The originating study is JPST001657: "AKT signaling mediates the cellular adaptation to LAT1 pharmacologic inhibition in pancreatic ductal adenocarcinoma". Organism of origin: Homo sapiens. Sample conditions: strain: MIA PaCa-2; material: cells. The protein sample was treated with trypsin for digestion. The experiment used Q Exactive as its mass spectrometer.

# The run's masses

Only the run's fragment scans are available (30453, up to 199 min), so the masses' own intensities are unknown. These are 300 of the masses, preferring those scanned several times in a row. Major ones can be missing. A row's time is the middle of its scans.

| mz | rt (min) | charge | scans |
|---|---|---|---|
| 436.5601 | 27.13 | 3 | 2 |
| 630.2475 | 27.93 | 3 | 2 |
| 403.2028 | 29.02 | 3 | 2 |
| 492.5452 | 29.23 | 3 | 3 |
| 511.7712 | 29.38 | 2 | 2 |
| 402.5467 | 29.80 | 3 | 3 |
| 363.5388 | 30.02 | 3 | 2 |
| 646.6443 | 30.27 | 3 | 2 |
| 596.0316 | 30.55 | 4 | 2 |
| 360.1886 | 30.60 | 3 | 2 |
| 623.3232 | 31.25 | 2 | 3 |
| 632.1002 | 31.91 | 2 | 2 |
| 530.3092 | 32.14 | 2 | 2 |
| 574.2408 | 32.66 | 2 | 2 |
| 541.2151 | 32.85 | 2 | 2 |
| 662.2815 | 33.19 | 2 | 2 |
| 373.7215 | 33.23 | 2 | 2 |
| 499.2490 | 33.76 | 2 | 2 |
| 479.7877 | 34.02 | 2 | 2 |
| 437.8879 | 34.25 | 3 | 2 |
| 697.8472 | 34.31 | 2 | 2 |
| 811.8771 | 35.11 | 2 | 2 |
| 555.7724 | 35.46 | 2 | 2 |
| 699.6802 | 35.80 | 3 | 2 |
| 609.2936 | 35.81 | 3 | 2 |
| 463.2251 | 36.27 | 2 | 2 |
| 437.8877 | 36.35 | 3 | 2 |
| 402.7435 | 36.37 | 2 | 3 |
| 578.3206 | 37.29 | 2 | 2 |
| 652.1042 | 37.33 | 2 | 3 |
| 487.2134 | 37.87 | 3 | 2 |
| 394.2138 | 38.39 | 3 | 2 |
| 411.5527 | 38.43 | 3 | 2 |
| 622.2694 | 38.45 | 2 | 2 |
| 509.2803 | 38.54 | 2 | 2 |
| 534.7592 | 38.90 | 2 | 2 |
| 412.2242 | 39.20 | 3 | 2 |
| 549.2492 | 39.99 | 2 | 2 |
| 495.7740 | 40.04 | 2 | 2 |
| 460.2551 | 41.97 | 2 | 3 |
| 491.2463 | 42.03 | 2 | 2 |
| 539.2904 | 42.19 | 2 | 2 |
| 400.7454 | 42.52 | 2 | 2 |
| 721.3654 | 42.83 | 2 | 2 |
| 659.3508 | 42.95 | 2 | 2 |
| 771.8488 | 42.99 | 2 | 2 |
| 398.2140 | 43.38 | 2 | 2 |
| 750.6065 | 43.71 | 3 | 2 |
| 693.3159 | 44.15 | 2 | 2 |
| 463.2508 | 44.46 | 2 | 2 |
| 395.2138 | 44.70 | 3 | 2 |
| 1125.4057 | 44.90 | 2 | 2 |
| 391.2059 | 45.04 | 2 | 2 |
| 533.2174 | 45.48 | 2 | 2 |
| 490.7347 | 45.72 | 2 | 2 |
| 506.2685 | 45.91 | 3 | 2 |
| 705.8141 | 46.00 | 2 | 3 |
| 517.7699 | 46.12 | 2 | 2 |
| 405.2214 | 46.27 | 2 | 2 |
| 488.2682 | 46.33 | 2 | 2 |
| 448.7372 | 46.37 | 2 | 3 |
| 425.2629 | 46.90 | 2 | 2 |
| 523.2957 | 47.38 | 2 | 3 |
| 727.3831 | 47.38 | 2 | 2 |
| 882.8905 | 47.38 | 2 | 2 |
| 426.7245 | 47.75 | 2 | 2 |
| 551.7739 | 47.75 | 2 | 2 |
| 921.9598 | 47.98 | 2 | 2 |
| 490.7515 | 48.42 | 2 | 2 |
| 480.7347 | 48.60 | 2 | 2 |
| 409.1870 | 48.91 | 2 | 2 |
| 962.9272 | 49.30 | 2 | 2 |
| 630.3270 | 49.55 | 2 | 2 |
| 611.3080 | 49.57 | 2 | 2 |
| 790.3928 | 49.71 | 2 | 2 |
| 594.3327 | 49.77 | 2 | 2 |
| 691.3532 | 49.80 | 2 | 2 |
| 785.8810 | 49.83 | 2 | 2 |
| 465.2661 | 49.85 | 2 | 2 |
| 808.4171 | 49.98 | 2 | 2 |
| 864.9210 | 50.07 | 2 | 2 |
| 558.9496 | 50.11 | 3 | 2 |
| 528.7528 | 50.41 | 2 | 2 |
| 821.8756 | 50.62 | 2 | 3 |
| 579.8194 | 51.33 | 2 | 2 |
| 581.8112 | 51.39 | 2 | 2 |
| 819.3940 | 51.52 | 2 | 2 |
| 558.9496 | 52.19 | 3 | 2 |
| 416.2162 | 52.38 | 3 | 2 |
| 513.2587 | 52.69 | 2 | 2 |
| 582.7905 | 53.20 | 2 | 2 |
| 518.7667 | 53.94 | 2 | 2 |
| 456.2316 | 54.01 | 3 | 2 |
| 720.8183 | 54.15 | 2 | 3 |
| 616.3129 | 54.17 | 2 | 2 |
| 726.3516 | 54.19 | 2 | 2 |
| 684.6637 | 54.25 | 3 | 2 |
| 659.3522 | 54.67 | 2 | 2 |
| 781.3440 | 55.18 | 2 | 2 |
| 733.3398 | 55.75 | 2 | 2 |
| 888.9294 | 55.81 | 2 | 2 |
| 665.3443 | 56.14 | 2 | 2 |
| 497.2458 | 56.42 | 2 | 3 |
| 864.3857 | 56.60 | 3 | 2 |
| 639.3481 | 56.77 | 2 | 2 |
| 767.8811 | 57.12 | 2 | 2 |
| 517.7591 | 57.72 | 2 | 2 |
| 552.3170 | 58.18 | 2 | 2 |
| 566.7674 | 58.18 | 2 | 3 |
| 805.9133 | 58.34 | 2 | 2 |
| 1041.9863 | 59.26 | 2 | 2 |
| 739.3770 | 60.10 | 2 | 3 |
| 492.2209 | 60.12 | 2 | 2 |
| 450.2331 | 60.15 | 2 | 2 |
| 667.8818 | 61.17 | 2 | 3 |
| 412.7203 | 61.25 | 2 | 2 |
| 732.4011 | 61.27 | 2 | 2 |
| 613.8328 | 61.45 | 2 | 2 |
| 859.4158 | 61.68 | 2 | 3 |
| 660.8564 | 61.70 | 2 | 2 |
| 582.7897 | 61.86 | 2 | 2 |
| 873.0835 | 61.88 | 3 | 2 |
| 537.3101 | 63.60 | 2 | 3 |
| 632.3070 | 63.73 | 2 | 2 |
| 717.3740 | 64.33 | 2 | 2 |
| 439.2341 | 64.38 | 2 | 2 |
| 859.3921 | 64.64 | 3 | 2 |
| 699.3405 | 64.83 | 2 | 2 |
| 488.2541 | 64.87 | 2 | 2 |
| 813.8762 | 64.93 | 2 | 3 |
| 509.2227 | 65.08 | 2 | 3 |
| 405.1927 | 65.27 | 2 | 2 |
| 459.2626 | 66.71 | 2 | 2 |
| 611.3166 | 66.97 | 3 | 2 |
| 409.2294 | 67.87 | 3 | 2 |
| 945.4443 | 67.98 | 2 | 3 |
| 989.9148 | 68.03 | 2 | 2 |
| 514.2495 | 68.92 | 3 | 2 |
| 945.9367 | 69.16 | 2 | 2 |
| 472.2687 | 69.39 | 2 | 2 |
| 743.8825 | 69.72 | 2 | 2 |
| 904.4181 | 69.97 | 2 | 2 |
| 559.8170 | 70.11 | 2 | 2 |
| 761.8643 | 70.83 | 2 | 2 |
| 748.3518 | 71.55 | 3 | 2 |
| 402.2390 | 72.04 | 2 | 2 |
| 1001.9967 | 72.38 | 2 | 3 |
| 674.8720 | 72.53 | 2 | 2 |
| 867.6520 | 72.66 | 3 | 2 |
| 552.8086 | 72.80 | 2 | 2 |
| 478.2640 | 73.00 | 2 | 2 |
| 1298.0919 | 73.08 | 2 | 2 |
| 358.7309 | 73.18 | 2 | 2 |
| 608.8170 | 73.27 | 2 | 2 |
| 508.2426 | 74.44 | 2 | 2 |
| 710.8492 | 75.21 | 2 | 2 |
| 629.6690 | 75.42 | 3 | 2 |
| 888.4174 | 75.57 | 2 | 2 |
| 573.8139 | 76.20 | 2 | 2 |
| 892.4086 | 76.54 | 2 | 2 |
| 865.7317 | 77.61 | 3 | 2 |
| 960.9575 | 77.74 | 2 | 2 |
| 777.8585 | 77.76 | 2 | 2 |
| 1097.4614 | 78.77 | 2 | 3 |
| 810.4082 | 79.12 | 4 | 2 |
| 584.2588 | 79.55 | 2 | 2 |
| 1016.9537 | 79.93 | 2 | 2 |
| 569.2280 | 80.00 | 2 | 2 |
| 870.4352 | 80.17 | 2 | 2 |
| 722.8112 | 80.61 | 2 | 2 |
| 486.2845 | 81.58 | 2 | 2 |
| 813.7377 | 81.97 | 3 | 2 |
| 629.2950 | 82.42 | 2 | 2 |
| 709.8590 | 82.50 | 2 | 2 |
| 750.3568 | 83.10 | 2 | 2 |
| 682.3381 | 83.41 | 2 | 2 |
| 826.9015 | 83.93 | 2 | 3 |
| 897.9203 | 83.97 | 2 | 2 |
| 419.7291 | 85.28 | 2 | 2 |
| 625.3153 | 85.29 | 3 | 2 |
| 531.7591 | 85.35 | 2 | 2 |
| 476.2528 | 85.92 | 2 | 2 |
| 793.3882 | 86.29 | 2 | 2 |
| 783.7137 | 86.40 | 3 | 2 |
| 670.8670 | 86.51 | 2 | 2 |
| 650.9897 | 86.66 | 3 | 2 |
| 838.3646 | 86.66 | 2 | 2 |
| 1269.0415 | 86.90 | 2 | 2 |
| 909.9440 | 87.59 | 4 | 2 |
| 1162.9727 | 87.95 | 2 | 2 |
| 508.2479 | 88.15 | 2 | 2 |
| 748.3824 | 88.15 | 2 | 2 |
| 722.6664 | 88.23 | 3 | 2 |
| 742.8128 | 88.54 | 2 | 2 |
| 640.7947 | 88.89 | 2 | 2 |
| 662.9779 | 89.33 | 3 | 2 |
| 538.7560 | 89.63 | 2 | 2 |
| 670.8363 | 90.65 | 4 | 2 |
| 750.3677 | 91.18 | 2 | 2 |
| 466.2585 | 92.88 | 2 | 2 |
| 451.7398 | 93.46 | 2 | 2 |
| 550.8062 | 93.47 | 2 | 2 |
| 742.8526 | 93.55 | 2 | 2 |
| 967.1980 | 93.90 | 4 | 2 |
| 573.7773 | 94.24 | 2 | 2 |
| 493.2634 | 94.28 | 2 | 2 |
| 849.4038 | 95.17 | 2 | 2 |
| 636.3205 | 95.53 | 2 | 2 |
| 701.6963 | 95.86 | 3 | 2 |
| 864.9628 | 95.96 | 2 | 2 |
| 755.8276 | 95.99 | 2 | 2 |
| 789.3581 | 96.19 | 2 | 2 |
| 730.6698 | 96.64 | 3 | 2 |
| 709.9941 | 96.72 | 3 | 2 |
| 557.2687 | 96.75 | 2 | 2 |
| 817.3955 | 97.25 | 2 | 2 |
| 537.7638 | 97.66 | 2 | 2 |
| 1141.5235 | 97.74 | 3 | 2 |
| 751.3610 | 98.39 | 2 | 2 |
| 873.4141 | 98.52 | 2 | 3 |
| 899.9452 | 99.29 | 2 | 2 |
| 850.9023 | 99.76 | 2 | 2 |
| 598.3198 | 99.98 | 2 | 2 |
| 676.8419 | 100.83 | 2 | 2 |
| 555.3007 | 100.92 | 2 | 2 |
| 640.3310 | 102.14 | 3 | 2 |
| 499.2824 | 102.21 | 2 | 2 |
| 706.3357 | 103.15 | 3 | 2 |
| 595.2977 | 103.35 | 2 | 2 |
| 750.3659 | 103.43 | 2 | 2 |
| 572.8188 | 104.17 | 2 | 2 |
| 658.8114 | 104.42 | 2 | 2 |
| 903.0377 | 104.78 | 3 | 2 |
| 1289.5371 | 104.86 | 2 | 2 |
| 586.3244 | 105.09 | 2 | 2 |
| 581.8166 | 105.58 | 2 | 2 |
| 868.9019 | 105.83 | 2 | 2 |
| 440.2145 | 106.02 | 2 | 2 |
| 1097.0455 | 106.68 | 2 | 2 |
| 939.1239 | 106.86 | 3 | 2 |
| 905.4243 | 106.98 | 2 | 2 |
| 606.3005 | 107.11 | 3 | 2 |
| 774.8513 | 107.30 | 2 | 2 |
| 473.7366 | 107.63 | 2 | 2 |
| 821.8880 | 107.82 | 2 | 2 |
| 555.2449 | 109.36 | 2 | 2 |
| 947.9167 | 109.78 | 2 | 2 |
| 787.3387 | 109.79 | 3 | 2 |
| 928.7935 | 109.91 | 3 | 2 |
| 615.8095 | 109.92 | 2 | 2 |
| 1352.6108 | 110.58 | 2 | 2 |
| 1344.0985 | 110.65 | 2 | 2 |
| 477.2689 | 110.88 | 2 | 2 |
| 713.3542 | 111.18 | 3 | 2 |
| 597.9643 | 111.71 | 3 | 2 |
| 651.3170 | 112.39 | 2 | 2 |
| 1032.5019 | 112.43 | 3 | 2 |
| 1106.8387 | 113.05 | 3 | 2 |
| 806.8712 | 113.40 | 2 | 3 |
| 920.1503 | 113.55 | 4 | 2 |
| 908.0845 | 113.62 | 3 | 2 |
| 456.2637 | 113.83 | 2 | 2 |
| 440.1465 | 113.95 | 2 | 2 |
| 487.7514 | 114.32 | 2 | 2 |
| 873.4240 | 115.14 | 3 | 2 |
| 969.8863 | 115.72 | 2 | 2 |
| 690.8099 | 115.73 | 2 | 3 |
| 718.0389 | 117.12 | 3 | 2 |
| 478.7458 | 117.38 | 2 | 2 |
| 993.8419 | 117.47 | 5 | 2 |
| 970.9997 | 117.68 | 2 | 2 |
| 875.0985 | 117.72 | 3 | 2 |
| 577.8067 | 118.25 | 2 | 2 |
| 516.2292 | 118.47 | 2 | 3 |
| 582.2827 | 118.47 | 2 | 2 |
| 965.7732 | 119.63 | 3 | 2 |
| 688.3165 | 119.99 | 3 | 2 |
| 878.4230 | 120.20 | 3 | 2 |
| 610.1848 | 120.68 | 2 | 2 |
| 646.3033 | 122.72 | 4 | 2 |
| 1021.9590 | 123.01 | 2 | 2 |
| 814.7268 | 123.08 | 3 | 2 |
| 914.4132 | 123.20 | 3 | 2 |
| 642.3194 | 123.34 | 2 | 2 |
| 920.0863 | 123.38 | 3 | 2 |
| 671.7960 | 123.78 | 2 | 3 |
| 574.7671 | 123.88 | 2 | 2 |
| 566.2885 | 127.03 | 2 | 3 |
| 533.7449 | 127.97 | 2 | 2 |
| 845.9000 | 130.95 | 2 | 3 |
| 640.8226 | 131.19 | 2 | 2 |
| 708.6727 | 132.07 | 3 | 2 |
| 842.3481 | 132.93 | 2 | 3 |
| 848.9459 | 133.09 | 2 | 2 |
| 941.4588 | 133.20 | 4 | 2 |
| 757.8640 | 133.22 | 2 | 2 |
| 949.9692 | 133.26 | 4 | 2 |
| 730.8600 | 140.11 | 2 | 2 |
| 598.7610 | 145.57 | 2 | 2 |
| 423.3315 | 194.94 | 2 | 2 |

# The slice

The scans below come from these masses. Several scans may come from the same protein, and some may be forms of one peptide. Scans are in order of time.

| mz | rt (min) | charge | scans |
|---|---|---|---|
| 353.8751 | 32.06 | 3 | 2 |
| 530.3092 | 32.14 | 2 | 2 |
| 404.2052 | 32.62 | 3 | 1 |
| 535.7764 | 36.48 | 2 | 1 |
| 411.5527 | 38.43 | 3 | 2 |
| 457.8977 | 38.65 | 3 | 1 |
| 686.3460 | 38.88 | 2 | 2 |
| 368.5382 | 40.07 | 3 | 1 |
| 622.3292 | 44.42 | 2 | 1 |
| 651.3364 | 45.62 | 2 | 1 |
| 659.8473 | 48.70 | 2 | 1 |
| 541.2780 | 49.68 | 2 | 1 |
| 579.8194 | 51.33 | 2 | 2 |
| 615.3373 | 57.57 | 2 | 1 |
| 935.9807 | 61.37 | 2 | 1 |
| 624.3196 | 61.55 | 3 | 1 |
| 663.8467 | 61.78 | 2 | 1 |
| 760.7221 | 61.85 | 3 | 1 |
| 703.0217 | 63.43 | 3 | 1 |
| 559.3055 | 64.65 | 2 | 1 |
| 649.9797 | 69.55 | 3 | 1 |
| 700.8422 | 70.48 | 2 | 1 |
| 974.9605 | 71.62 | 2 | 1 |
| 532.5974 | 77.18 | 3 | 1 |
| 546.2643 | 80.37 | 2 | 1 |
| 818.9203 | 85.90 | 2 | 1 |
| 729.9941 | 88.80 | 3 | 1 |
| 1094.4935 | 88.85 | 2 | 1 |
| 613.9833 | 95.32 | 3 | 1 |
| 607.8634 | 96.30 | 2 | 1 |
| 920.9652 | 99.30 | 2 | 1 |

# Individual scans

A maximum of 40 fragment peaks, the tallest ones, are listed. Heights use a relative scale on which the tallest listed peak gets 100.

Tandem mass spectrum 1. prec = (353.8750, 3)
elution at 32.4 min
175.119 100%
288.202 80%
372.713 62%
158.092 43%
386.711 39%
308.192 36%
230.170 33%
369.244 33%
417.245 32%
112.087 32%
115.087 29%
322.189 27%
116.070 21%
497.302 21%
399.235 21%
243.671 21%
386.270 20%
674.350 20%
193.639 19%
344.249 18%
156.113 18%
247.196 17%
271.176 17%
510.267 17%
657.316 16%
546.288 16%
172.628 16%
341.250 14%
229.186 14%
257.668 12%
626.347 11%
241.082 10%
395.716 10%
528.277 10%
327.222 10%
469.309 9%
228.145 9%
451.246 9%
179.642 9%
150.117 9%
Interpretation: [+229.1629]-REGAEIR
Reliability: 0.65
Alternative assignments: none found
From: Phospholipase B1, membrane-associated (PLB1, Q6P1J6) (or a close relative), if the peptide is right
Ions assigned:
112.087 imm. R-17
158.092 y1-17
175.119 y1
193.639 b1^2+
230.170 whole tag
271.176 y2-17
288.202 y2
322.189 b4^2+
386.270 b1
386.711 b5^2+
399.235 y3-18
417.245 y3
497.302 b2-18
528.277 y5-17
626.347 b4-17
657.316 y6-17
674.350 y6

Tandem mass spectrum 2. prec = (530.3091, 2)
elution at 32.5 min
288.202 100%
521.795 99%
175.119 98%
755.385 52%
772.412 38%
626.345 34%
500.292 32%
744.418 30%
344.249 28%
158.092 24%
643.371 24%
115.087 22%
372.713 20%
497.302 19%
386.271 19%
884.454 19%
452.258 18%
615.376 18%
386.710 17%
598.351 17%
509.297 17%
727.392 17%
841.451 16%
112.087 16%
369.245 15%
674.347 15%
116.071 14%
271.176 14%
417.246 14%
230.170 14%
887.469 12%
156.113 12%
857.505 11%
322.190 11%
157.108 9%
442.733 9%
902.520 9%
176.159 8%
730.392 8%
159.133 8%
Interpretation: [+229.1629]-REGAEIR
Reliability: 0.30
Alternative assignments: none found
From: Phospholipase B1, membrane-associated (PLB1, Q6P1J6) (or a close relative), if the peptide is right
Ions assigned:
112.087 imm. R-17
157.108 y1-18
158.092 y1-17
175.119 y1
230.170 whole tag
271.176 y2-17
288.202 y2
322.190 b4^2+
386.271 b1
386.710 b5^2+
417.246 y3
497.302 b2-18
521.795 prec-17^2+
615.376 a4
626.345 b4-17
643.371 b4
674.347 y6
744.418 a5
755.385 b5-17
772.412 b5

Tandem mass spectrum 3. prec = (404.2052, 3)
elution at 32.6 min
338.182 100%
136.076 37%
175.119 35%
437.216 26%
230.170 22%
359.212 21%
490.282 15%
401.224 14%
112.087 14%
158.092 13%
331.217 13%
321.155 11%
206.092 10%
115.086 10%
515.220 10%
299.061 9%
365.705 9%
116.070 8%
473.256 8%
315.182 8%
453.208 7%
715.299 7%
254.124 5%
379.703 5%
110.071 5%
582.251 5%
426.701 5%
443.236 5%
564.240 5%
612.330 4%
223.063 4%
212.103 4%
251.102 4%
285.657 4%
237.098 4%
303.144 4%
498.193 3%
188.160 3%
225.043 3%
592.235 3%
Interpretation: [+229.1629]-ENREDYR
Reliability: 0.99
Alternative assignments: none found
From: Stress-induced-phosphoprotein 1 (STIP1, P31948)
Ions assigned:
112.087 imm. R-17
136.076 imm. Y
158.092 y1-17
175.119 y1
230.170 whole tag
315.182 b3^2+
321.155 y2-17
331.217 a1
338.182 y2
359.212 b1
379.703 b4^2+
426.701 y6^2+
437.216 b5^2+
453.208 y3
473.256 b2
515.220 internal NRED
564.240 y4-18
582.251 y4
612.330 b3-17

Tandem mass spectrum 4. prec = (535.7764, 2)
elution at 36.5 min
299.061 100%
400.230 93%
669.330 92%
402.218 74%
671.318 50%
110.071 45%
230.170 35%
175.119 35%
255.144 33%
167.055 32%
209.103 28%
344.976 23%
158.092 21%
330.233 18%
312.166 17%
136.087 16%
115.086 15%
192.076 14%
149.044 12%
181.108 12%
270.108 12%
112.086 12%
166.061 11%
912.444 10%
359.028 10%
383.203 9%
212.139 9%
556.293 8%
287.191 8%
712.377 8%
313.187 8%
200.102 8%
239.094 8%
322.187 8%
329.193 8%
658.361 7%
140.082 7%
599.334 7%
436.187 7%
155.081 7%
Interpretation: [+229.1629]-GDPGDAGPR
Reliability: 0.99
Alternative assignments: none found
From: Collagen alpha-2(VI) chain (COL6A2, P12110)
Ions assigned:
112.086 imm. R-17
155.081 internal PG
158.092 y1-17
175.119 y1
230.170 whole tag
255.144 y2-17
270.108 internal DPG
287.191 b1
312.166 y3-17
329.193 y3
383.203 y4-17
400.230 y4
402.218 b2
556.293 b4
669.330 y7
671.318 b5

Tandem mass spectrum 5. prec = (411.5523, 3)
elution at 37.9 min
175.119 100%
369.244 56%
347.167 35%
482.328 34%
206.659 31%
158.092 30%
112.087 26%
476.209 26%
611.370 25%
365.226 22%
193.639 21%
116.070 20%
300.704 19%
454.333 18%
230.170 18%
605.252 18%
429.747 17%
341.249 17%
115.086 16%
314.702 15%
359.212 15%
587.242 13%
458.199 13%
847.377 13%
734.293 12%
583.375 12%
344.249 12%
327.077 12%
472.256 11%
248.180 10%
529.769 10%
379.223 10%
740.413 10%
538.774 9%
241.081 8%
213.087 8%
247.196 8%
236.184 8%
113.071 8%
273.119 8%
Interpretation: [+229.1629]-RLEEEGDR
Reliability: 0.99
Alternative assignments: none found
From: Cullin-4A (CUL4A, Q13619)
Ions assigned:
112.087 imm. R-17
158.092 y1-17
175.119 y1
193.639 b1^2+
230.170 whole tag
273.119 y2-17
314.702 b3^2+
347.167 y3
379.223 b4^2+
458.199 y4-18
472.256 b6^2+
476.209 y4
482.328 b2-17
529.769 b7^2+
587.242 y5-18
605.252 y5
611.370 b3-17
734.293 y6
740.413 b4-17
847.377 y7

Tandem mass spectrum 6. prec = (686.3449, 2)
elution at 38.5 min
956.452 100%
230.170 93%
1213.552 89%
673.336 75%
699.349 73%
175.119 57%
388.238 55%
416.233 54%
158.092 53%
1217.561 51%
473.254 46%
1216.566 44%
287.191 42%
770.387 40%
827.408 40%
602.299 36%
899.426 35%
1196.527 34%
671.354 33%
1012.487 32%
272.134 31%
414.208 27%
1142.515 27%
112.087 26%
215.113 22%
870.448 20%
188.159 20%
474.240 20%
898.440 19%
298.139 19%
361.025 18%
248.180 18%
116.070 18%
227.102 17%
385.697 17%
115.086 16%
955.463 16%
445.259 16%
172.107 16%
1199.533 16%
Interpretation: [+229.1629]-GEGPEAGAGGAGGR
Reliability: 0.99
Alternative assignments: none found
From: Isoform 2 of Extended synaptotagmin-2 (ESYT2, A0FGR8-2)
Ions assigned:
112.087 imm. R-17
158.092 y1-17
175.119 y1
215.113 y2-17
227.102 internal PE
230.170 whole tag
272.134 y3-17
287.191 b1
298.139 internal PEA
388.238 a2
416.233 b2
445.259 a3
473.254 b3
474.240 y6
602.299 y8
671.354 a5
673.336 y9
699.349 b5
770.387 b6
827.408 b7
870.448 a8
898.440 b8
899.426 y11
955.463 b9
956.452 y12
1012.487 b10

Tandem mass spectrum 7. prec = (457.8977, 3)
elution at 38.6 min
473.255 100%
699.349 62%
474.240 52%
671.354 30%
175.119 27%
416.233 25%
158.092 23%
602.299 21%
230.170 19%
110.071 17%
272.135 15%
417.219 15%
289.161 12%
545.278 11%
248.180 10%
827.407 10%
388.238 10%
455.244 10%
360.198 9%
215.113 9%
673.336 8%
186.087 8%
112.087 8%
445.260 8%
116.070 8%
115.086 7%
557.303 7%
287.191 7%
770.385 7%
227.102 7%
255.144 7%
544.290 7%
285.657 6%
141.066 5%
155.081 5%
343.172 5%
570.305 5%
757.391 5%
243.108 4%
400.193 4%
The same neutral mass as scan 6, at another charge and at about the same time. Recurring here: that scan's b3, b5, b6, b7, y1, y6, y8 and y9.
Interpretation: [+229.1629]-GEGPEAGAGGAGGR
Reliability: 0.99
Alternative assignments: none found
From: Isoform 2 of Extended synaptotagmin-2 (ESYT2, A0FGR8-2)
Ions assigned:
112.087 imm. R-17
155.081 internal GP
158.092 y1-17
175.119 y1
186.087 internal GAG
215.113 y2-17
227.102 internal PE
230.170 whole tag
243.108 internal GAGG
272.135 y3-17
287.191 b1
289.161 y3
343.172 y4-17
360.198 y4
388.238 a2
400.193 y5-17
416.233 b2
417.219 y5
445.260 a3
455.244 b3-18
473.255 b3
474.240 y6
545.278 y7
570.305 b4
602.299 y8
671.354 a5
673.336 y9
699.349 b5
770.385 b6
827.407 b7

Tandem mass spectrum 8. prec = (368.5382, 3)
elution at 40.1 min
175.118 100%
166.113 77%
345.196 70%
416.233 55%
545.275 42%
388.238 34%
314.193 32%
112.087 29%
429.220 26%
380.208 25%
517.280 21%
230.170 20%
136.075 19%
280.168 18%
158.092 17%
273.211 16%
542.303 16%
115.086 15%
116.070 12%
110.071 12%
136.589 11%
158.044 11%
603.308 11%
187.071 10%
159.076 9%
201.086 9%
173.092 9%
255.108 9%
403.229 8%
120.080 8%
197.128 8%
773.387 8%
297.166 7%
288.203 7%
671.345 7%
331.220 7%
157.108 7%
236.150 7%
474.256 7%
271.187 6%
Interpretation: [+229.1629]-DAELDRR
Reliability: 0.99
Alternative assignments: none found
From: Coiled-coil domain-containing protein 9B (CCDC9B, Q6ZUT6)
Ions assigned:
112.087 imm. R-17
157.108 y1-18
158.092 y1-17
166.113 y2^2+
173.092 internal AE-28
175.118 y1
201.086 internal AE
230.170 whole tag
280.168 y4^2+
314.193 y2-17
331.220 y2
345.196 b1
380.208 y6^2+
388.238 a2
416.233 b2
429.220 y3-17
517.280 a3
542.303 y4-17
545.275 b3
671.345 y5-17
773.387 b5

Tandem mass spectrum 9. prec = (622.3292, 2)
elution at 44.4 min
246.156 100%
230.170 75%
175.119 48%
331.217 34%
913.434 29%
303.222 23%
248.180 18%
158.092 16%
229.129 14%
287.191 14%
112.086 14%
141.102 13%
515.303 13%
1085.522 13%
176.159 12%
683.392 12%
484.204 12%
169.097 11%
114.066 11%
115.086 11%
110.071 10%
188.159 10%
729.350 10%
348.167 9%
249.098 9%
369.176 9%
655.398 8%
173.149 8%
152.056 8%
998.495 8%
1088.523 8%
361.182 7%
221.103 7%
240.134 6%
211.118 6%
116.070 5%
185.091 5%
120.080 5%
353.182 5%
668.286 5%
Interpretation: [+229.1629]-TPSPAAEDAR
Reliability: 0.99
Alternative assignments: none found
From: Symplekin (SYMPK, Q92797)
Ions assigned:
112.086 imm. R-17
141.102 internal PA-28
158.092 y1-17
169.097 internal PA
175.119 y1
185.091 internal PS
229.129 y2-17
230.170 whole tag
240.134 internal PAA
246.156 y2
303.222 a1
331.217 b1
353.182 internal PSPA
361.182 y3
369.176 internal PAAE
484.204 internal PAAED
515.303 b3
655.398 a5
683.392 b5
729.350 y7
913.434 y9
998.495 b8

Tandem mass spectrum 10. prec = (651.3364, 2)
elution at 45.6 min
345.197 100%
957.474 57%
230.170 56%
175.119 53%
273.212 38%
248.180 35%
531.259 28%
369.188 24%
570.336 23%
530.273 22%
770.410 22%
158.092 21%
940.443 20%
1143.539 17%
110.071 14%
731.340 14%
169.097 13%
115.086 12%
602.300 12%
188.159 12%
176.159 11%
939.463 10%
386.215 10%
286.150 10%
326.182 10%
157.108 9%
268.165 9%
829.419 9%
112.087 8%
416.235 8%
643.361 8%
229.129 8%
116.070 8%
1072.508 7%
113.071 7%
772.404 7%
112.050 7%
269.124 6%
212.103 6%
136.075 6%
Interpretation: [+229.1629]-N[+0.9840]QGIEGSPGGR
Reliability: 0.99
Alternative assignments: none found
From: Coiled-coil domain-containing protein 9B (CCDC9B, Q6ZUT6)
Ions assigned:
112.087 imm. R-17
157.108 y1-18
158.092 y1-17
175.119 y1
212.103 internal PGG
230.170 whole tag
345.197 b1
369.188 y4-17
386.215 y4
530.273 b3
643.361 b4
772.404 b5
829.419 b6
939.463 y10-18
940.443 y10-17
957.474 y10

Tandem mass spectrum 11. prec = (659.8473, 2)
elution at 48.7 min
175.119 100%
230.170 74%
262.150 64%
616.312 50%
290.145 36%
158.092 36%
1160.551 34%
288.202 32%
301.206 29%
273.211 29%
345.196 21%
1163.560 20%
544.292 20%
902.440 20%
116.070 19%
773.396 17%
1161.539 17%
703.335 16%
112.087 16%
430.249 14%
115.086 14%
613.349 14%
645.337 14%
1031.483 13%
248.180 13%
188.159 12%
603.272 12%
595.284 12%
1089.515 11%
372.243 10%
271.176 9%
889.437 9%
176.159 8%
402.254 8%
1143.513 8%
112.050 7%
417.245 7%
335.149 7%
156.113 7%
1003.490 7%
Interpretation: [+229.1629]-AENTQEELR
Reliability: 0.90
Alternative assignments: none found
From: Nuclear distribution protein nudE homolog 1 (NDE1, Q9NXR1)
Ions assigned:
112.087 imm. R-17
158.092 y1-17
175.119 y1
230.170 whole tag
271.176 y2-17
273.211 a1
288.202 y2
301.206 b1
402.254 a2
417.245 y3
430.249 b2
544.292 b3
645.337 b4
773.396 b5
889.437 y7
902.440 b6
1003.490 a7
1031.483 b7

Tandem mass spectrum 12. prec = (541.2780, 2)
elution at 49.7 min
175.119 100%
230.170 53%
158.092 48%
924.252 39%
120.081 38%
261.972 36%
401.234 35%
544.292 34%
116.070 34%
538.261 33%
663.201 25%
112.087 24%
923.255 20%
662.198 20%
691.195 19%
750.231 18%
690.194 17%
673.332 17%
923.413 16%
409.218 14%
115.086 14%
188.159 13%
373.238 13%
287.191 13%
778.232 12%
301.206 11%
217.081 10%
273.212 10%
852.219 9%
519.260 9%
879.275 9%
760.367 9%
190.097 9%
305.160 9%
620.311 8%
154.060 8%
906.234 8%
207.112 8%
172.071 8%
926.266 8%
Interpretation: [+229.1629]-AAGN[+0.9840]ESFR
Reliability: 0.98
Alternative assignments: none found
From: Mitochondrial import receptor subunit TOM34 (TOMM34, Q15785)
Ions assigned:
112.087 imm. R-17
120.081 imm. F
158.092 y1-17
175.119 y1
230.170 whole tag
273.212 a1
301.206 b1
305.160 y2-17
409.218 y3
538.261 y4
544.292 b4
673.332 b5
760.367 b6

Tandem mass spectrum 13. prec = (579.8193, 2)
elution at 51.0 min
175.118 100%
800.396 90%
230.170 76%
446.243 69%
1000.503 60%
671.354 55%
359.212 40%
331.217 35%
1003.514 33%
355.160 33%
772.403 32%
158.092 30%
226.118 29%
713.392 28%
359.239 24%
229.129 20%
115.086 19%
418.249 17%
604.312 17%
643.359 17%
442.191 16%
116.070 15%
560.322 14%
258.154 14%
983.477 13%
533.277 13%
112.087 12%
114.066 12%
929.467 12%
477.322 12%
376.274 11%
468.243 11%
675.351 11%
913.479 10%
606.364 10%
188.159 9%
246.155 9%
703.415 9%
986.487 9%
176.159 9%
Interpretation: [+229.1629]-ESPQEIAR
Reliability: 0.99
Alternative assignments: none found
From: Sorbitol dehydrogenase (SORD, Q00796)
Ions assigned:
112.087 imm. R-17
158.092 y1-17
175.118 y1
226.118 internal PQ
229.129 y2-17
230.170 whole tag
246.155 y2
331.217 a1
355.160 internal PQE
359.212 b1
359.239 y3
418.249 a2
442.191 internal SPQE
446.243 b2
468.243 internal PQEI
643.359 a4
671.354 b4
713.392 y6
772.403 a5
800.396 b5
913.479 b6

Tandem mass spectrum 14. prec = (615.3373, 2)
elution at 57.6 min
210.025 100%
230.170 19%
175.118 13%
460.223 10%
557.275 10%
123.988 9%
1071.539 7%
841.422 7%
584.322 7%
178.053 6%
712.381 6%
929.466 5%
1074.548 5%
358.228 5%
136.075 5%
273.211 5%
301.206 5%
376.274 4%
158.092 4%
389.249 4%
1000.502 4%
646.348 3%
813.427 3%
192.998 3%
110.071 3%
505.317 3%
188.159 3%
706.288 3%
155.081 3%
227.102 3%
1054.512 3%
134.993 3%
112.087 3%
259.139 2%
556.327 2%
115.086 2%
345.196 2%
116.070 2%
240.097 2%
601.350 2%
Interpretation: [+229.1629]-AGPEQELTR
Reliability: 0.99
Alternative assignments: none found
From: Conserved oligomeric Golgi complex subunit 7 (COG7, P83436)
Ions assigned:
112.087 imm. R-17
158.092 y1-17
175.118 y1
230.170 whole tag
259.139 y2-17
273.211 a1
301.206 b1
358.228 b2
389.249 y3
556.327 a4
584.322 b4
646.348 y5
712.381 b5
813.427 a6
841.422 b6
929.466 y8

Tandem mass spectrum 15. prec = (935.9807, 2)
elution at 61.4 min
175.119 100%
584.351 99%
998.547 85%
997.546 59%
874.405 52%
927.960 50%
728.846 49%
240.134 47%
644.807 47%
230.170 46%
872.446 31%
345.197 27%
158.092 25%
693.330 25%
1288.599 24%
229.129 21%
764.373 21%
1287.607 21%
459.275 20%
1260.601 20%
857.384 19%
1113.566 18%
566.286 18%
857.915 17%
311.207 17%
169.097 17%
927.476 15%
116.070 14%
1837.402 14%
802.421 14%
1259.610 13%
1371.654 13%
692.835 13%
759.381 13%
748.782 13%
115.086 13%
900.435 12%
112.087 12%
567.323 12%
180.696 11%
Interpretation: [+229.1629]-DREEDGGGLEPAAVAR
Reliability: 0.90
Alternative assignments: none found
From: Ribosomal RNA processing protein 36 homolog (RRP36, Q96EU6)
Ions assigned:
112.087 imm. R-17
158.092 y1-17
169.097 internal PA
175.119 y1
229.129 y2-17
230.170 whole tag
240.134 internal PAA
345.197 b1
567.323 y6-17
584.351 y6
692.835 b11^2+
759.381 b4
857.384 b5-17
874.405 b5
927.476 prec-17^2+
997.546 y11
1259.610 a10
1287.607 b10
1288.599 b10 M+1

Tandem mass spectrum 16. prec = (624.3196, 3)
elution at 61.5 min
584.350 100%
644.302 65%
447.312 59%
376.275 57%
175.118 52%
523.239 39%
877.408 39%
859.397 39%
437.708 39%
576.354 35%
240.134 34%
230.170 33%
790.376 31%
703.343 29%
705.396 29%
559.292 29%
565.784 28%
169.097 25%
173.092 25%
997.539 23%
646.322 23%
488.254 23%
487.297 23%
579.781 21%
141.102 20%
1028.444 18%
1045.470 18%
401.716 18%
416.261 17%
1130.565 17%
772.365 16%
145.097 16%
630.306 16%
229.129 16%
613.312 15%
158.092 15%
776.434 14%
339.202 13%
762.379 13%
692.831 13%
The same neutral mass as scan 15, in a different charge state and at about the same time. Shared peaks include scan 15's b11^2+, y1, y6 and y11.
Interpretation: [+229.1629]-DREEDGGGLEPAAVAR
Reliability: 0.90
Alternative assignments: none found
From: Ribosomal RNA processing protein 36 homolog (RRP36, Q96EU6)
Ions assigned:
141.102 internal PA-28
158.092 y1-17
169.097 internal PA
175.118 y1
229.129 y2-17
230.170 whole tag
240.134 internal PAA
339.202 internal PAAV
416.261 y4
437.708 b5^2+
487.297 y5
523.239 b8^2+
579.781 b9^2+
584.350 y6
613.312 b3-17
644.302 b10^2+
692.831 b11^2+
997.539 y11
1028.444 b8-17
1045.470 b8

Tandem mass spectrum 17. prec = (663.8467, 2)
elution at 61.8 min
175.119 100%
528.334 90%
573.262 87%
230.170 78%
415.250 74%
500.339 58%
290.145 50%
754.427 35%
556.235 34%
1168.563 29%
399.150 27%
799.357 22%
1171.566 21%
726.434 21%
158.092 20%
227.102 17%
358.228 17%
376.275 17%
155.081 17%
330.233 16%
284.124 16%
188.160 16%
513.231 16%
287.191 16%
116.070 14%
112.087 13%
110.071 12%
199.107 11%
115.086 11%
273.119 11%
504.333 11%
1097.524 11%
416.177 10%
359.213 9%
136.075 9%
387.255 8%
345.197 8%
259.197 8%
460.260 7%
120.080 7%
Interpretation: [+229.1629]-GAGLPEPGEDR
Reliability: 0.99
Alternative assignments: none found
From: Coiled-coil domain-containing protein 9B (CCDC9B, Q6ZUT6)
Ions assigned:
112.087 imm. R-17
155.081 internal PG
158.092 y1-17
175.119 y1
199.107 internal PE-28
227.102 internal PE
230.170 whole tag
259.197 a1
273.119 y2-17
284.124 internal EPG
287.191 b1
290.145 y2
330.233 a2
358.228 b2
387.255 a3
399.150 internal PGED
415.250 b3
500.339 a4
528.334 b4
556.235 y5-17
573.262 y5
726.434 a6
754.427 b6
799.357 y7

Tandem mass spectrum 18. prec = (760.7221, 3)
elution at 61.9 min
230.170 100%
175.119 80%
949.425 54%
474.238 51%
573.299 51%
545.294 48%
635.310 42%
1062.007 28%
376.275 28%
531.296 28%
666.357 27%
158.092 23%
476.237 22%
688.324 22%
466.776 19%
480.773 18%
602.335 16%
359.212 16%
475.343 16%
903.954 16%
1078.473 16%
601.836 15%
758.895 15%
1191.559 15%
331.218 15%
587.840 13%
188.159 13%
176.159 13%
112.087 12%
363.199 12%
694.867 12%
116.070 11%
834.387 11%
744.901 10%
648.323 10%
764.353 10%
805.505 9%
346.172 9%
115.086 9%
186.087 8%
Interpretation: [+229.1629]-EDK[+229.1629]EELEGQEGSQSTR
Reliability: 0.90
Alternative assignments: none found
From: Coiled-coil domain-containing protein 9B (CCDC9B, Q6ZUT6)
Ions assigned:
112.087 imm. R-17
158.092 y1-17
175.119 y1
186.087 internal GQ
230.170 whole tag
331.218 a1
346.172 y3-17
359.212 b1
363.199 y3
474.238 b2
480.773 b4^2+
545.294 b5^2+
601.836 b6^2+
602.335 internal DK[+229.1629]E
635.310 y6
666.357 b7^2+
694.867 b8^2+
758.895 b9^2+
764.353 y7
903.954 y14^2+
949.425 y9
1078.473 y10
1191.559 y11

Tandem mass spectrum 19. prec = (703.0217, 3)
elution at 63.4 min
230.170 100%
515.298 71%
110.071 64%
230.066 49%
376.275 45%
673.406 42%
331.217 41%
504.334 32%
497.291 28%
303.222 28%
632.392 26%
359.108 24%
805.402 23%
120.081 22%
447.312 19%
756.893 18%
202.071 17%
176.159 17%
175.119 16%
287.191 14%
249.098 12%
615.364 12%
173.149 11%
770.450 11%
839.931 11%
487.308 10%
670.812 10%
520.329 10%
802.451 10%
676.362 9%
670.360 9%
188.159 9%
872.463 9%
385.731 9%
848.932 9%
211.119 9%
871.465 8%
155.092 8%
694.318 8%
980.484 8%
Interpretation: [+229.1629]-TPS[+79.9663]PAAEDAREPEAK[+229.1629]
Reliability: 0.99
Alternative assignments: none found
From: Symplekin (SYMPK, Q92797)
Ions assigned:
230.170 whole tag
303.222 a1
331.217 b1
376.275 y1
447.312 y2
497.291 b3-98
515.298 y7^2+
670.360 prec-98^3+
673.406 y4
756.893 y12^2+
802.451 y5
839.931 y14-98^2+
980.484 b8-98

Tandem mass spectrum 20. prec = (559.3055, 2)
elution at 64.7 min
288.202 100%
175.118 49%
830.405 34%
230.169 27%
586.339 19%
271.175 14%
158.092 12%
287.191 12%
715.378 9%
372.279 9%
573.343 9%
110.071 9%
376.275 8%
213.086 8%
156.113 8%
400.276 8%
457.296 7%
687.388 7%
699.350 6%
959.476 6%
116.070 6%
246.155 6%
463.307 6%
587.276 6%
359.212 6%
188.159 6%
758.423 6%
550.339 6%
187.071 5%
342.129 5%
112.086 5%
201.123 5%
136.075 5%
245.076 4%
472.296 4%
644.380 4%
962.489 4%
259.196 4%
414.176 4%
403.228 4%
Interpretation: [+229.1629]-GLGEEDIR
Reliability: 0.95
Alternative assignments: none found
From: Atypical kinase COQ8B, mitochondrial (COQ8B, Q96D53)
Ions assigned:
112.086 imm. R-17
158.092 y1-17
175.118 y1
187.071 internal GE
230.169 whole tag
245.076 internal ED
259.196 a1
271.175 y2-17
287.191 b1
288.202 y2
372.279 a2
400.276 b2
403.228 y3
457.296 b3
586.339 b4
687.388 a5
715.378 b5
830.405 b6

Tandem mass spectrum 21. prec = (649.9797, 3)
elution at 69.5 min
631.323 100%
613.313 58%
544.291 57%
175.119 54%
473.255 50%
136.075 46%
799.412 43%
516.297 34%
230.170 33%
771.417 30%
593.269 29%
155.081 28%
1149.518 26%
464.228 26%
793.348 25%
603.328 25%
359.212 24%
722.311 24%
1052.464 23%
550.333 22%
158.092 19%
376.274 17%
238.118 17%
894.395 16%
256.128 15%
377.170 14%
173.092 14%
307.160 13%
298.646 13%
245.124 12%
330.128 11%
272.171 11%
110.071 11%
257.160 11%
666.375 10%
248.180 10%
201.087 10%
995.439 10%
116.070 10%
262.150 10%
Interpretation: [+229.1629]-ENASPAPGTTAEEAMSR
Reliability: 0.99
Alternative assignments: none found
From: Large proline-rich protein BAG6 (BAG6, P46379)
Ions assigned:
155.081 internal PG
158.092 y1-17
173.092 internal TA
175.119 y1
201.087 internal AE
230.170 whole tag
238.118 internal ASP-18
245.124 y2-17
256.128 internal ASP
262.150 y2
330.128 internal AEE
359.212 b1
464.228 y4
473.255 b2
516.297 a3
544.291 b3
593.269 y5
603.328 a4
613.313 b4-18
631.323 b4
722.311 y6
771.417 a6
793.348 y7
799.412 b6
894.395 y8
995.439 y9
1052.464 y10
1149.518 y11

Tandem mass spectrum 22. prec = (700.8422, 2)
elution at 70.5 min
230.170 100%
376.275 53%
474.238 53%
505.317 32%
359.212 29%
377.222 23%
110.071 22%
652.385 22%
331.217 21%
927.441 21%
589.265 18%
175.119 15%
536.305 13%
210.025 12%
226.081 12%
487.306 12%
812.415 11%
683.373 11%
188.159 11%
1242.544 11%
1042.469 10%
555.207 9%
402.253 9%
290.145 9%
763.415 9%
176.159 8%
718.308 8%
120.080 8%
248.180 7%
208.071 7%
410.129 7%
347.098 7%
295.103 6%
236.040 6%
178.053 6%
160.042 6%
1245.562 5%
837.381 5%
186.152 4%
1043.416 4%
Interpretation: [+229.1629]-EN[+0.9840]DEFC[+57.0215]K[+229.1629]
Reliability: 0.99
Alternative assignments: none found
From: Sorbitol dehydrogenase (SORD, Q00796)
Ions assigned:
120.080 imm. F
230.170 whole tag
331.217 a1
359.212 b1
376.275 y1
474.238 b2
536.305 y2
589.265 b3
683.373 y3
718.308 b4
812.415 y4
927.441 y5
1042.469 y6

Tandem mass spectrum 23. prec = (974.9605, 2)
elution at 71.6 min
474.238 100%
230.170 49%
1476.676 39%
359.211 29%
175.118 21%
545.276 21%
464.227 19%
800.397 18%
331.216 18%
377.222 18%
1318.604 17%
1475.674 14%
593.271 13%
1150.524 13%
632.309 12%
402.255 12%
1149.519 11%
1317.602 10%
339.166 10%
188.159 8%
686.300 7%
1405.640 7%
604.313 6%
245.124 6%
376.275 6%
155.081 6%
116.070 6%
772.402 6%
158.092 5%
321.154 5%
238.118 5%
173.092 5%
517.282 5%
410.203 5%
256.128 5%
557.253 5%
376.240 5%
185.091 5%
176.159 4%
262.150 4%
Against scan 21, the neutral mass is about 0.99 Da heavier. The peaks in common include scan 21's b1, y1, y2, y4, y5 and y11. Moved by the same mass: that scan's b2 to 474.238, b3 to 545.276, b4 to 632.309, b6 to 800.397.
Interpretation: [+229.1629]-EN[+0.9840]ASPAPGTTAEEAMSR
Reliability: 0.99
Alternative assignments: none found
From: Large proline-rich protein BAG6 (BAG6, P46379)
Ions assigned:
155.081 internal PG
158.092 y1-17
173.092 internal TA
175.118 y1
185.091 internal SP
230.170 whole tag
238.118 internal ASP-18
245.124 y2-17
256.128 internal ASP
262.150 y2
331.216 a1
359.211 b1
464.227 y4
474.238 b2
517.282 a3
545.276 b3
557.253 internal PGTTAE
593.271 y5
604.313 a4
632.309 b4
772.402 a6
800.397 b6
1149.519 y11
1150.524 y11 M+1
1317.602 y13
1475.674 y15

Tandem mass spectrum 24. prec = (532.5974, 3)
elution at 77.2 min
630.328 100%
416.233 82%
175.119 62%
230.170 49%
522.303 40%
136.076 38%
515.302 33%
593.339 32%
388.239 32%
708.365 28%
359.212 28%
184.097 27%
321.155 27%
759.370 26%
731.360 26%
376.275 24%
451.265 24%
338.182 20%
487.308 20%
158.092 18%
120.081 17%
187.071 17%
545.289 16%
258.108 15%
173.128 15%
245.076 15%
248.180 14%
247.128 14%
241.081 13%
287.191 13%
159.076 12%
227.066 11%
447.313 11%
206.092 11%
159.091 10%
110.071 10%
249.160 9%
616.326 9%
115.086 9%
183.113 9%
Interpretation: [+229.1629]-GEVDEEDAALYR
Reliability: 0.99
Alternative assignments: none found
From: Chaperone Ric-8A (RIC8A, Q9NPQ8)
Ions assigned:
136.076 imm. Y
158.092 y1-17
159.076 internal DA-28
175.119 y1
187.071 internal DA
227.066 internal DE-18
230.170 whole tag
245.076 internal DE
258.108 internal DAA
287.191 b1
321.155 y2-17
338.182 y2
388.239 a2
416.233 b2
451.265 y3
487.308 a3
515.302 b3
522.303 y4
593.339 y5
630.328 b4
708.365 y6
759.370 b5

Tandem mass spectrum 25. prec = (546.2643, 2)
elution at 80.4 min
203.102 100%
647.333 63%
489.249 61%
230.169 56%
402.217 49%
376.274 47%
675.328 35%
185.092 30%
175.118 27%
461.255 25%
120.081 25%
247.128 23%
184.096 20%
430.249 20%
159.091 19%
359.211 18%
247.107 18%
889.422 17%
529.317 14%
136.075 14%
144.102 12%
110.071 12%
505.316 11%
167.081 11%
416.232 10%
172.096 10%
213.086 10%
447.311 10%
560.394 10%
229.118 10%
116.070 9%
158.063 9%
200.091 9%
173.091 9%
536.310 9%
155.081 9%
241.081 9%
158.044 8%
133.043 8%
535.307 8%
Interpretation: [+229.1629]-GDSWVDPS
Reliability: 0.95
Alternative assignments: none found
From: Atypical kinase COQ8B, mitochondrial (COQ8B, Q96D53)
Ions assigned:
159.091 imm. W
185.092 y2-18
203.102 y2
230.169 whole tag
402.217 b2
461.255 a3
489.249 b3
647.333 a4
675.328 b4
889.422 b6

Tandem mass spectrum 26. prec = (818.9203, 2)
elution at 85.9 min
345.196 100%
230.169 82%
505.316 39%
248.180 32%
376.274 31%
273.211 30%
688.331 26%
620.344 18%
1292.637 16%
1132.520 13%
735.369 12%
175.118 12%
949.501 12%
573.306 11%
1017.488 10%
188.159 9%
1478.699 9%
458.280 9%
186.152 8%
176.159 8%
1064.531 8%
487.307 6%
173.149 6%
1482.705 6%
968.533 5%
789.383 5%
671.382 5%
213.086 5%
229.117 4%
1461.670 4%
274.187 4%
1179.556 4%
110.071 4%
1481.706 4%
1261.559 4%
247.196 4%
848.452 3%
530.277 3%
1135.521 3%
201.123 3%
Interpretation: [+229.1629]-N[+0.9840]LDDTIDDEK[+229.1629]
Reliability: 0.99
Alternative assignments: none found
From: Polyadenylate-binding protein 4 (PABPC4, Q13310) (or a close relative)
Ions assigned:
201.123 internal LD-28
229.117 internal LD
230.169 whole tag
345.196 b1
376.274 y1
458.280 b2
487.307 y2-18
505.316 y2
573.306 b3
620.344 y3
688.331 b4
735.369 y4
789.383 b5
848.452 y5
949.501 y6
1017.488 b7
1064.531 y7
1132.520 b8
1179.556 y8
1261.559 b9
1292.637 y9

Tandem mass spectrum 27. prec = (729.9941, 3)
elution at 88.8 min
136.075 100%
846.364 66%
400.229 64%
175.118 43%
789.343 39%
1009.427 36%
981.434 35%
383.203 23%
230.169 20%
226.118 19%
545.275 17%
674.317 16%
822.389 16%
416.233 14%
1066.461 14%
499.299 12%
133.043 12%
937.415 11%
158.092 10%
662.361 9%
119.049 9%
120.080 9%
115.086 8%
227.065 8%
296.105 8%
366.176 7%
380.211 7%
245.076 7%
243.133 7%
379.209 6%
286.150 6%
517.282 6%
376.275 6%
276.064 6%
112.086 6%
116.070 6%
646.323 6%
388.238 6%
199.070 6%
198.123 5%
Interpretation: [+229.1629]-GEEEDGYIEDC[+57.0215]YVPQR
Reliability: 0.99
Alternative assignments: none found
From: Microtubule-actin cross-linking factor 1, isoforms 6/7 (MACF1, O94854)
Ions assigned:
112.086 imm. R-17
133.043 imm. C(cam)
136.075 imm. Y
158.092 y1-17
175.118 y1
198.123 internal PQ-28
226.118 internal PQ
227.065 internal ED-18
230.169 whole tag
243.133 internal IE
245.076 internal ED
276.064 internal DC[+57.0215]
286.150 y2-17
383.203 y3-17
388.238 a2
400.229 y3
416.233 b2
499.299 y4
517.282 a3
545.275 b3
646.323 a4
662.361 y5
674.317 b4
789.343 b5
822.389 y6
846.364 b6
937.415 y7
981.434 a7
1009.427 b7
1066.461 y8

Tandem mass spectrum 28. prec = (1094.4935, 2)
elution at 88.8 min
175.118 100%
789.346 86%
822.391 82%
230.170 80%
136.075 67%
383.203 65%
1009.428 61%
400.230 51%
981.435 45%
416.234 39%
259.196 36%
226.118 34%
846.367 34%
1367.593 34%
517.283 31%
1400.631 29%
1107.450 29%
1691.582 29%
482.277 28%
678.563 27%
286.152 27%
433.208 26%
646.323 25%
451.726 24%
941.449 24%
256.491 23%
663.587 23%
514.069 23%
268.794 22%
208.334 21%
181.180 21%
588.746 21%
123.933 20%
Same neutral mass as scan 27, at another charge and at about the same time. Recurring here: that scan's b2, b5, b6, b7, y1, y3 and y6.
Interpretation: [+229.1629]-GEEEDGYIEDC[+57.0215]YVPQR
Reliability: 0.90
Alternative assignments: none found
From: Microtubule-actin cross-linking factor 1, isoforms 6/7 (MACF1, O94854)
Ions assigned:
136.075 imm. Y
175.118 y1
226.118 internal PQ
230.170 whole tag
259.196 a1
286.152 y2-17
383.203 y3-17
400.230 y3
416.234 b2
517.283 a3
789.346 b5
822.391 y6
846.367 b6
981.435 a7
1009.428 b7

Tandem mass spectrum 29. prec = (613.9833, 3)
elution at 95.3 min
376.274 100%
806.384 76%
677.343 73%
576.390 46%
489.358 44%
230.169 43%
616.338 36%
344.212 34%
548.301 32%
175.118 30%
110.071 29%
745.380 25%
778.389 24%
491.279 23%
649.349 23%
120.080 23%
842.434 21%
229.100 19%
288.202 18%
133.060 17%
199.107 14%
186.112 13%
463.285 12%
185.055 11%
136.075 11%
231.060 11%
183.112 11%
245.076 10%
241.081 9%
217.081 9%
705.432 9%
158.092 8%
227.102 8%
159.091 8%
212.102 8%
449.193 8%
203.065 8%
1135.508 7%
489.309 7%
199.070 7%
Interpretation: [+229.1629]-NFGEEVDDESLK[+229.1629]
Reliability: 0.99
Alternative assignments: none found
From: Polyadenylate-binding protein 4 (PABPC4, Q13310)
Ions assigned:
120.080 imm. F
199.070 internal ES-18
203.065 internal DD-28
217.081 internal ES
230.169 whole tag
231.060 internal DD
245.076 internal DE
344.212 b1
376.274 y1
463.285 a2
489.358 y2
491.279 b2
548.301 b3
576.390 y3
649.349 a4
677.343 b4
705.432 y4
778.389 a5
806.384 b5
1135.508 b8

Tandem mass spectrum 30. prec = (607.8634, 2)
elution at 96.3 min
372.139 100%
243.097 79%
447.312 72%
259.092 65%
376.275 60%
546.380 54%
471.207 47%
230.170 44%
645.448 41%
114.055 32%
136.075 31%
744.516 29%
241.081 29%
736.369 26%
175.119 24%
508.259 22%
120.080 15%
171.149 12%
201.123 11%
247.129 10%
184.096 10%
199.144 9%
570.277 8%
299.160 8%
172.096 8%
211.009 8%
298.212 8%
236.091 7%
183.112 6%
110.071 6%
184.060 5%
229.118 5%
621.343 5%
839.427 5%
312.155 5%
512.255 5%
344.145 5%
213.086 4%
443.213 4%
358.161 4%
Interpretation: [+42.0106]-AEEVVVVAK[+229.1629]
Reliability: 0.99
Alternative assignments: none found
From: SH2/SH3 adapter protein NCK1 (NCK1, P16333)
Ions assigned:
114.055 b1
171.149 internal VV-28
199.144 internal VV
201.123 internal EV-28
229.118 internal EV
230.170 whole tag
241.081 internal EE-18
243.097 b2
259.092 internal EE
298.212 internal VVV
344.145 a3
358.161 internal EEV
372.139 b3
376.275 y1
443.213 a4
447.312 y2
471.207 b4
546.380 y3
570.277 b5
645.448 y4
744.516 y5

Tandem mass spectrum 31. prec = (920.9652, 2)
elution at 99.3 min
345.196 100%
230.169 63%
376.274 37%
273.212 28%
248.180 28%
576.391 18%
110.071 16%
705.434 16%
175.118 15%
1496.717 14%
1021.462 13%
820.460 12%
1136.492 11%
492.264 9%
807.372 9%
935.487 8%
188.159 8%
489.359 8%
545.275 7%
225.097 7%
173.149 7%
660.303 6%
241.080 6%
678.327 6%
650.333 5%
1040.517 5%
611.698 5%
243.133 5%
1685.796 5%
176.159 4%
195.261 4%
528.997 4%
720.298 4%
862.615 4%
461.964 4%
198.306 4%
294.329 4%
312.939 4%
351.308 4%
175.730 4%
Compared with scan 29, the neutral mass is about 0.99 Da heavier. The peaks in common include scan 29's y1, y2, y3 and y4. Moved by the same mass: that scan's b1 to 345.196, b2 to 492.264, b4 to 678.327, b5 to 807.372, b8 to 1136.492.
Interpretation: [+229.1629]-N[+0.9840]FGEEVDDESLK[+229.1629]
Reliability: 0.99
Alternative assignments: none found
From: Polyadenylate-binding protein 4 (PABPC4, Q13310)
Ions assigned:
230.169 whole tag
345.196 b1
376.274 y1
489.359 y2
492.264 b2
576.391 y3
650.333 a4
678.327 b4
705.434 y4
807.372 b5
820.460 y5
935.487 y6
1021.462 b7
1136.492 b8
1496.717 y11

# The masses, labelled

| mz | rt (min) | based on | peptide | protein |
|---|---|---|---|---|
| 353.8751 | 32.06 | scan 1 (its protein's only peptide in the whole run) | [+229.1629]-REGAEIR (uncertain) | PLB1 (or a close relative), if the peptide is right (rests on one peptide) |
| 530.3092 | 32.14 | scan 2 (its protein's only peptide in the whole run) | [+229.1629]-REGAEIR (only a guess) | PLB1 (or a close relative), if the peptide is right (rests on one peptide) |
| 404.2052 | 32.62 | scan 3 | [+229.1629]-ENREDYR | STIP1 |
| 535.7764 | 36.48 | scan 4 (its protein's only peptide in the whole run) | [+229.1629]-GDPGDAGPR | COL6A2 (rests on one peptide) |
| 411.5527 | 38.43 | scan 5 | [+229.1629]-RLEEEGDR | CUL4A |
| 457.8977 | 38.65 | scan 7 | [+229.1629]-GEGPEAGAGGAGGR | ESYT2 |
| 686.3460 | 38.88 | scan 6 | [+229.1629]-GEGPEAGAGGAGGR | ESYT2 |
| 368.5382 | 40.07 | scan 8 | [+229.1629]-DAELDRR | CCDC9B |
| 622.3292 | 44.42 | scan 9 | [+229.1629]-TPSPAAEDAR | SYMPK |
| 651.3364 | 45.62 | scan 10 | [+229.1629]-N[+0.9840]QGIEGSPGGR | CCDC9B |
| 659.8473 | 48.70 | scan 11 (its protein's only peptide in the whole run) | [+229.1629]-AENTQEELR | NDE1 (rests on one peptide) |
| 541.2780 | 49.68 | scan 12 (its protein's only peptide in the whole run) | [+229.1629]-AAGN[+0.9840]ESFR | TOMM34 (rests on one peptide) |
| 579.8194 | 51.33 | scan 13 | [+229.1629]-ESPQEIAR | SORD |
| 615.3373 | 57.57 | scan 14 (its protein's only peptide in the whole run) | [+229.1629]-AGPEQELTR | COG7 (rests on one peptide) |
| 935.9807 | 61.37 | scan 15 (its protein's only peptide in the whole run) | [+229.1629]-DREEDGGGLEPAAVAR | RRP36 (rests on one peptide) |
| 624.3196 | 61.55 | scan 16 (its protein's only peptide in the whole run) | [+229.1629]-DREEDGGGLEPAAVAR | RRP36 (rests on one peptide) |
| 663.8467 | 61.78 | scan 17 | [+229.1629]-GAGLPEPGEDR | CCDC9B |
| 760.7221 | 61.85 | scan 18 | [+229.1629]-EDK[+229.1629]EELEGQEGSQSTR | CCDC9B |
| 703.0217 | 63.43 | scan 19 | [+229.1629]-TPS[+79.9663]PAAEDAREPEAK[+229.1629] | SYMPK |
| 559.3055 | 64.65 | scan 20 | [+229.1629]-GLGEEDIR | COQ8B |
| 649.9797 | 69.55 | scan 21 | [+229.1629]-ENASPAPGTTAEEAMSR | BAG6 |
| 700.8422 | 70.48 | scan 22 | [+229.1629]-EN[+0.9840]DEFC[+57.0215]K[+229.1629] | SORD |
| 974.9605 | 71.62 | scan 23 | [+229.1629]-EN[+0.9840]ASPAPGTTAEEAMSR | BAG6 |
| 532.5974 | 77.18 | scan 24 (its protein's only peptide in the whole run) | [+229.1629]-GEVDEEDAALYR | RIC8A (rests on one peptide) |
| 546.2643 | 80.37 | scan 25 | [+229.1629]-GDSWVDPS | COQ8B |
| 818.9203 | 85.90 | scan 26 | [+229.1629]-N[+0.9840]LDDTIDDEK[+229.1629] | PABPC4 (or a close relative) |
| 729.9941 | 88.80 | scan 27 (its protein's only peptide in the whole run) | [+229.1629]-GEEEDGYIEDC[+57.0215]YVPQR | MACF1 (rests on one peptide) |
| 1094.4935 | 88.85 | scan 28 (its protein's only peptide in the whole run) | [+229.1629]-GEEEDGYIEDC[+57.0215]YVPQR | MACF1 (rests on one peptide) |
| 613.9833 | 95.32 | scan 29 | [+229.1629]-NFGEEVDDESLK[+229.1629] | PABPC4 |
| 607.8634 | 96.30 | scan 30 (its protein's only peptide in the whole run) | [+42.0106]-AEEVVVVAK[+229.1629] | NCK1 (rests on one peptide) |
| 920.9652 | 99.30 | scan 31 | [+229.1629]-N[+0.9840]FGEEVDDESLK[+229.1629] | PABPC4 |

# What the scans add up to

- Scans 8, 10, 17 and 18: 4 peptides of Coiled-coil domain-containing protein 9B (CCDC9B, Q6ZUT6). These scans cover residues 63-69, 187-197, 345-360 and 481-491 of its 534 residues.
- Scans 9 and 19: 2 peptides of Symplekin (SYMPK, Q92797). These scans cover residues 1257-1271 of its 1274 residues.
- Scans 13 and 22: 2 peptides of Sorbitol dehydrogenase (SORD, Q00796). These scans cover residues 101-107 and 227-234 of its 357 residues.
- Scans 20 and 25: 2 peptides of Atypical kinase COQ8B, mitochondrial (COQ8B, Q96D53). These scans cover residues 53-60 and 537-544 of its 544 residues.
- Scans 26, 29 and 31: 2 peptides of Polyadenylate-binding protein 4 (PABPC4, Q13310). These scans cover residues 197-208 and 300-309 of its 644 residues. 1 of the peptides could also come from a close relative.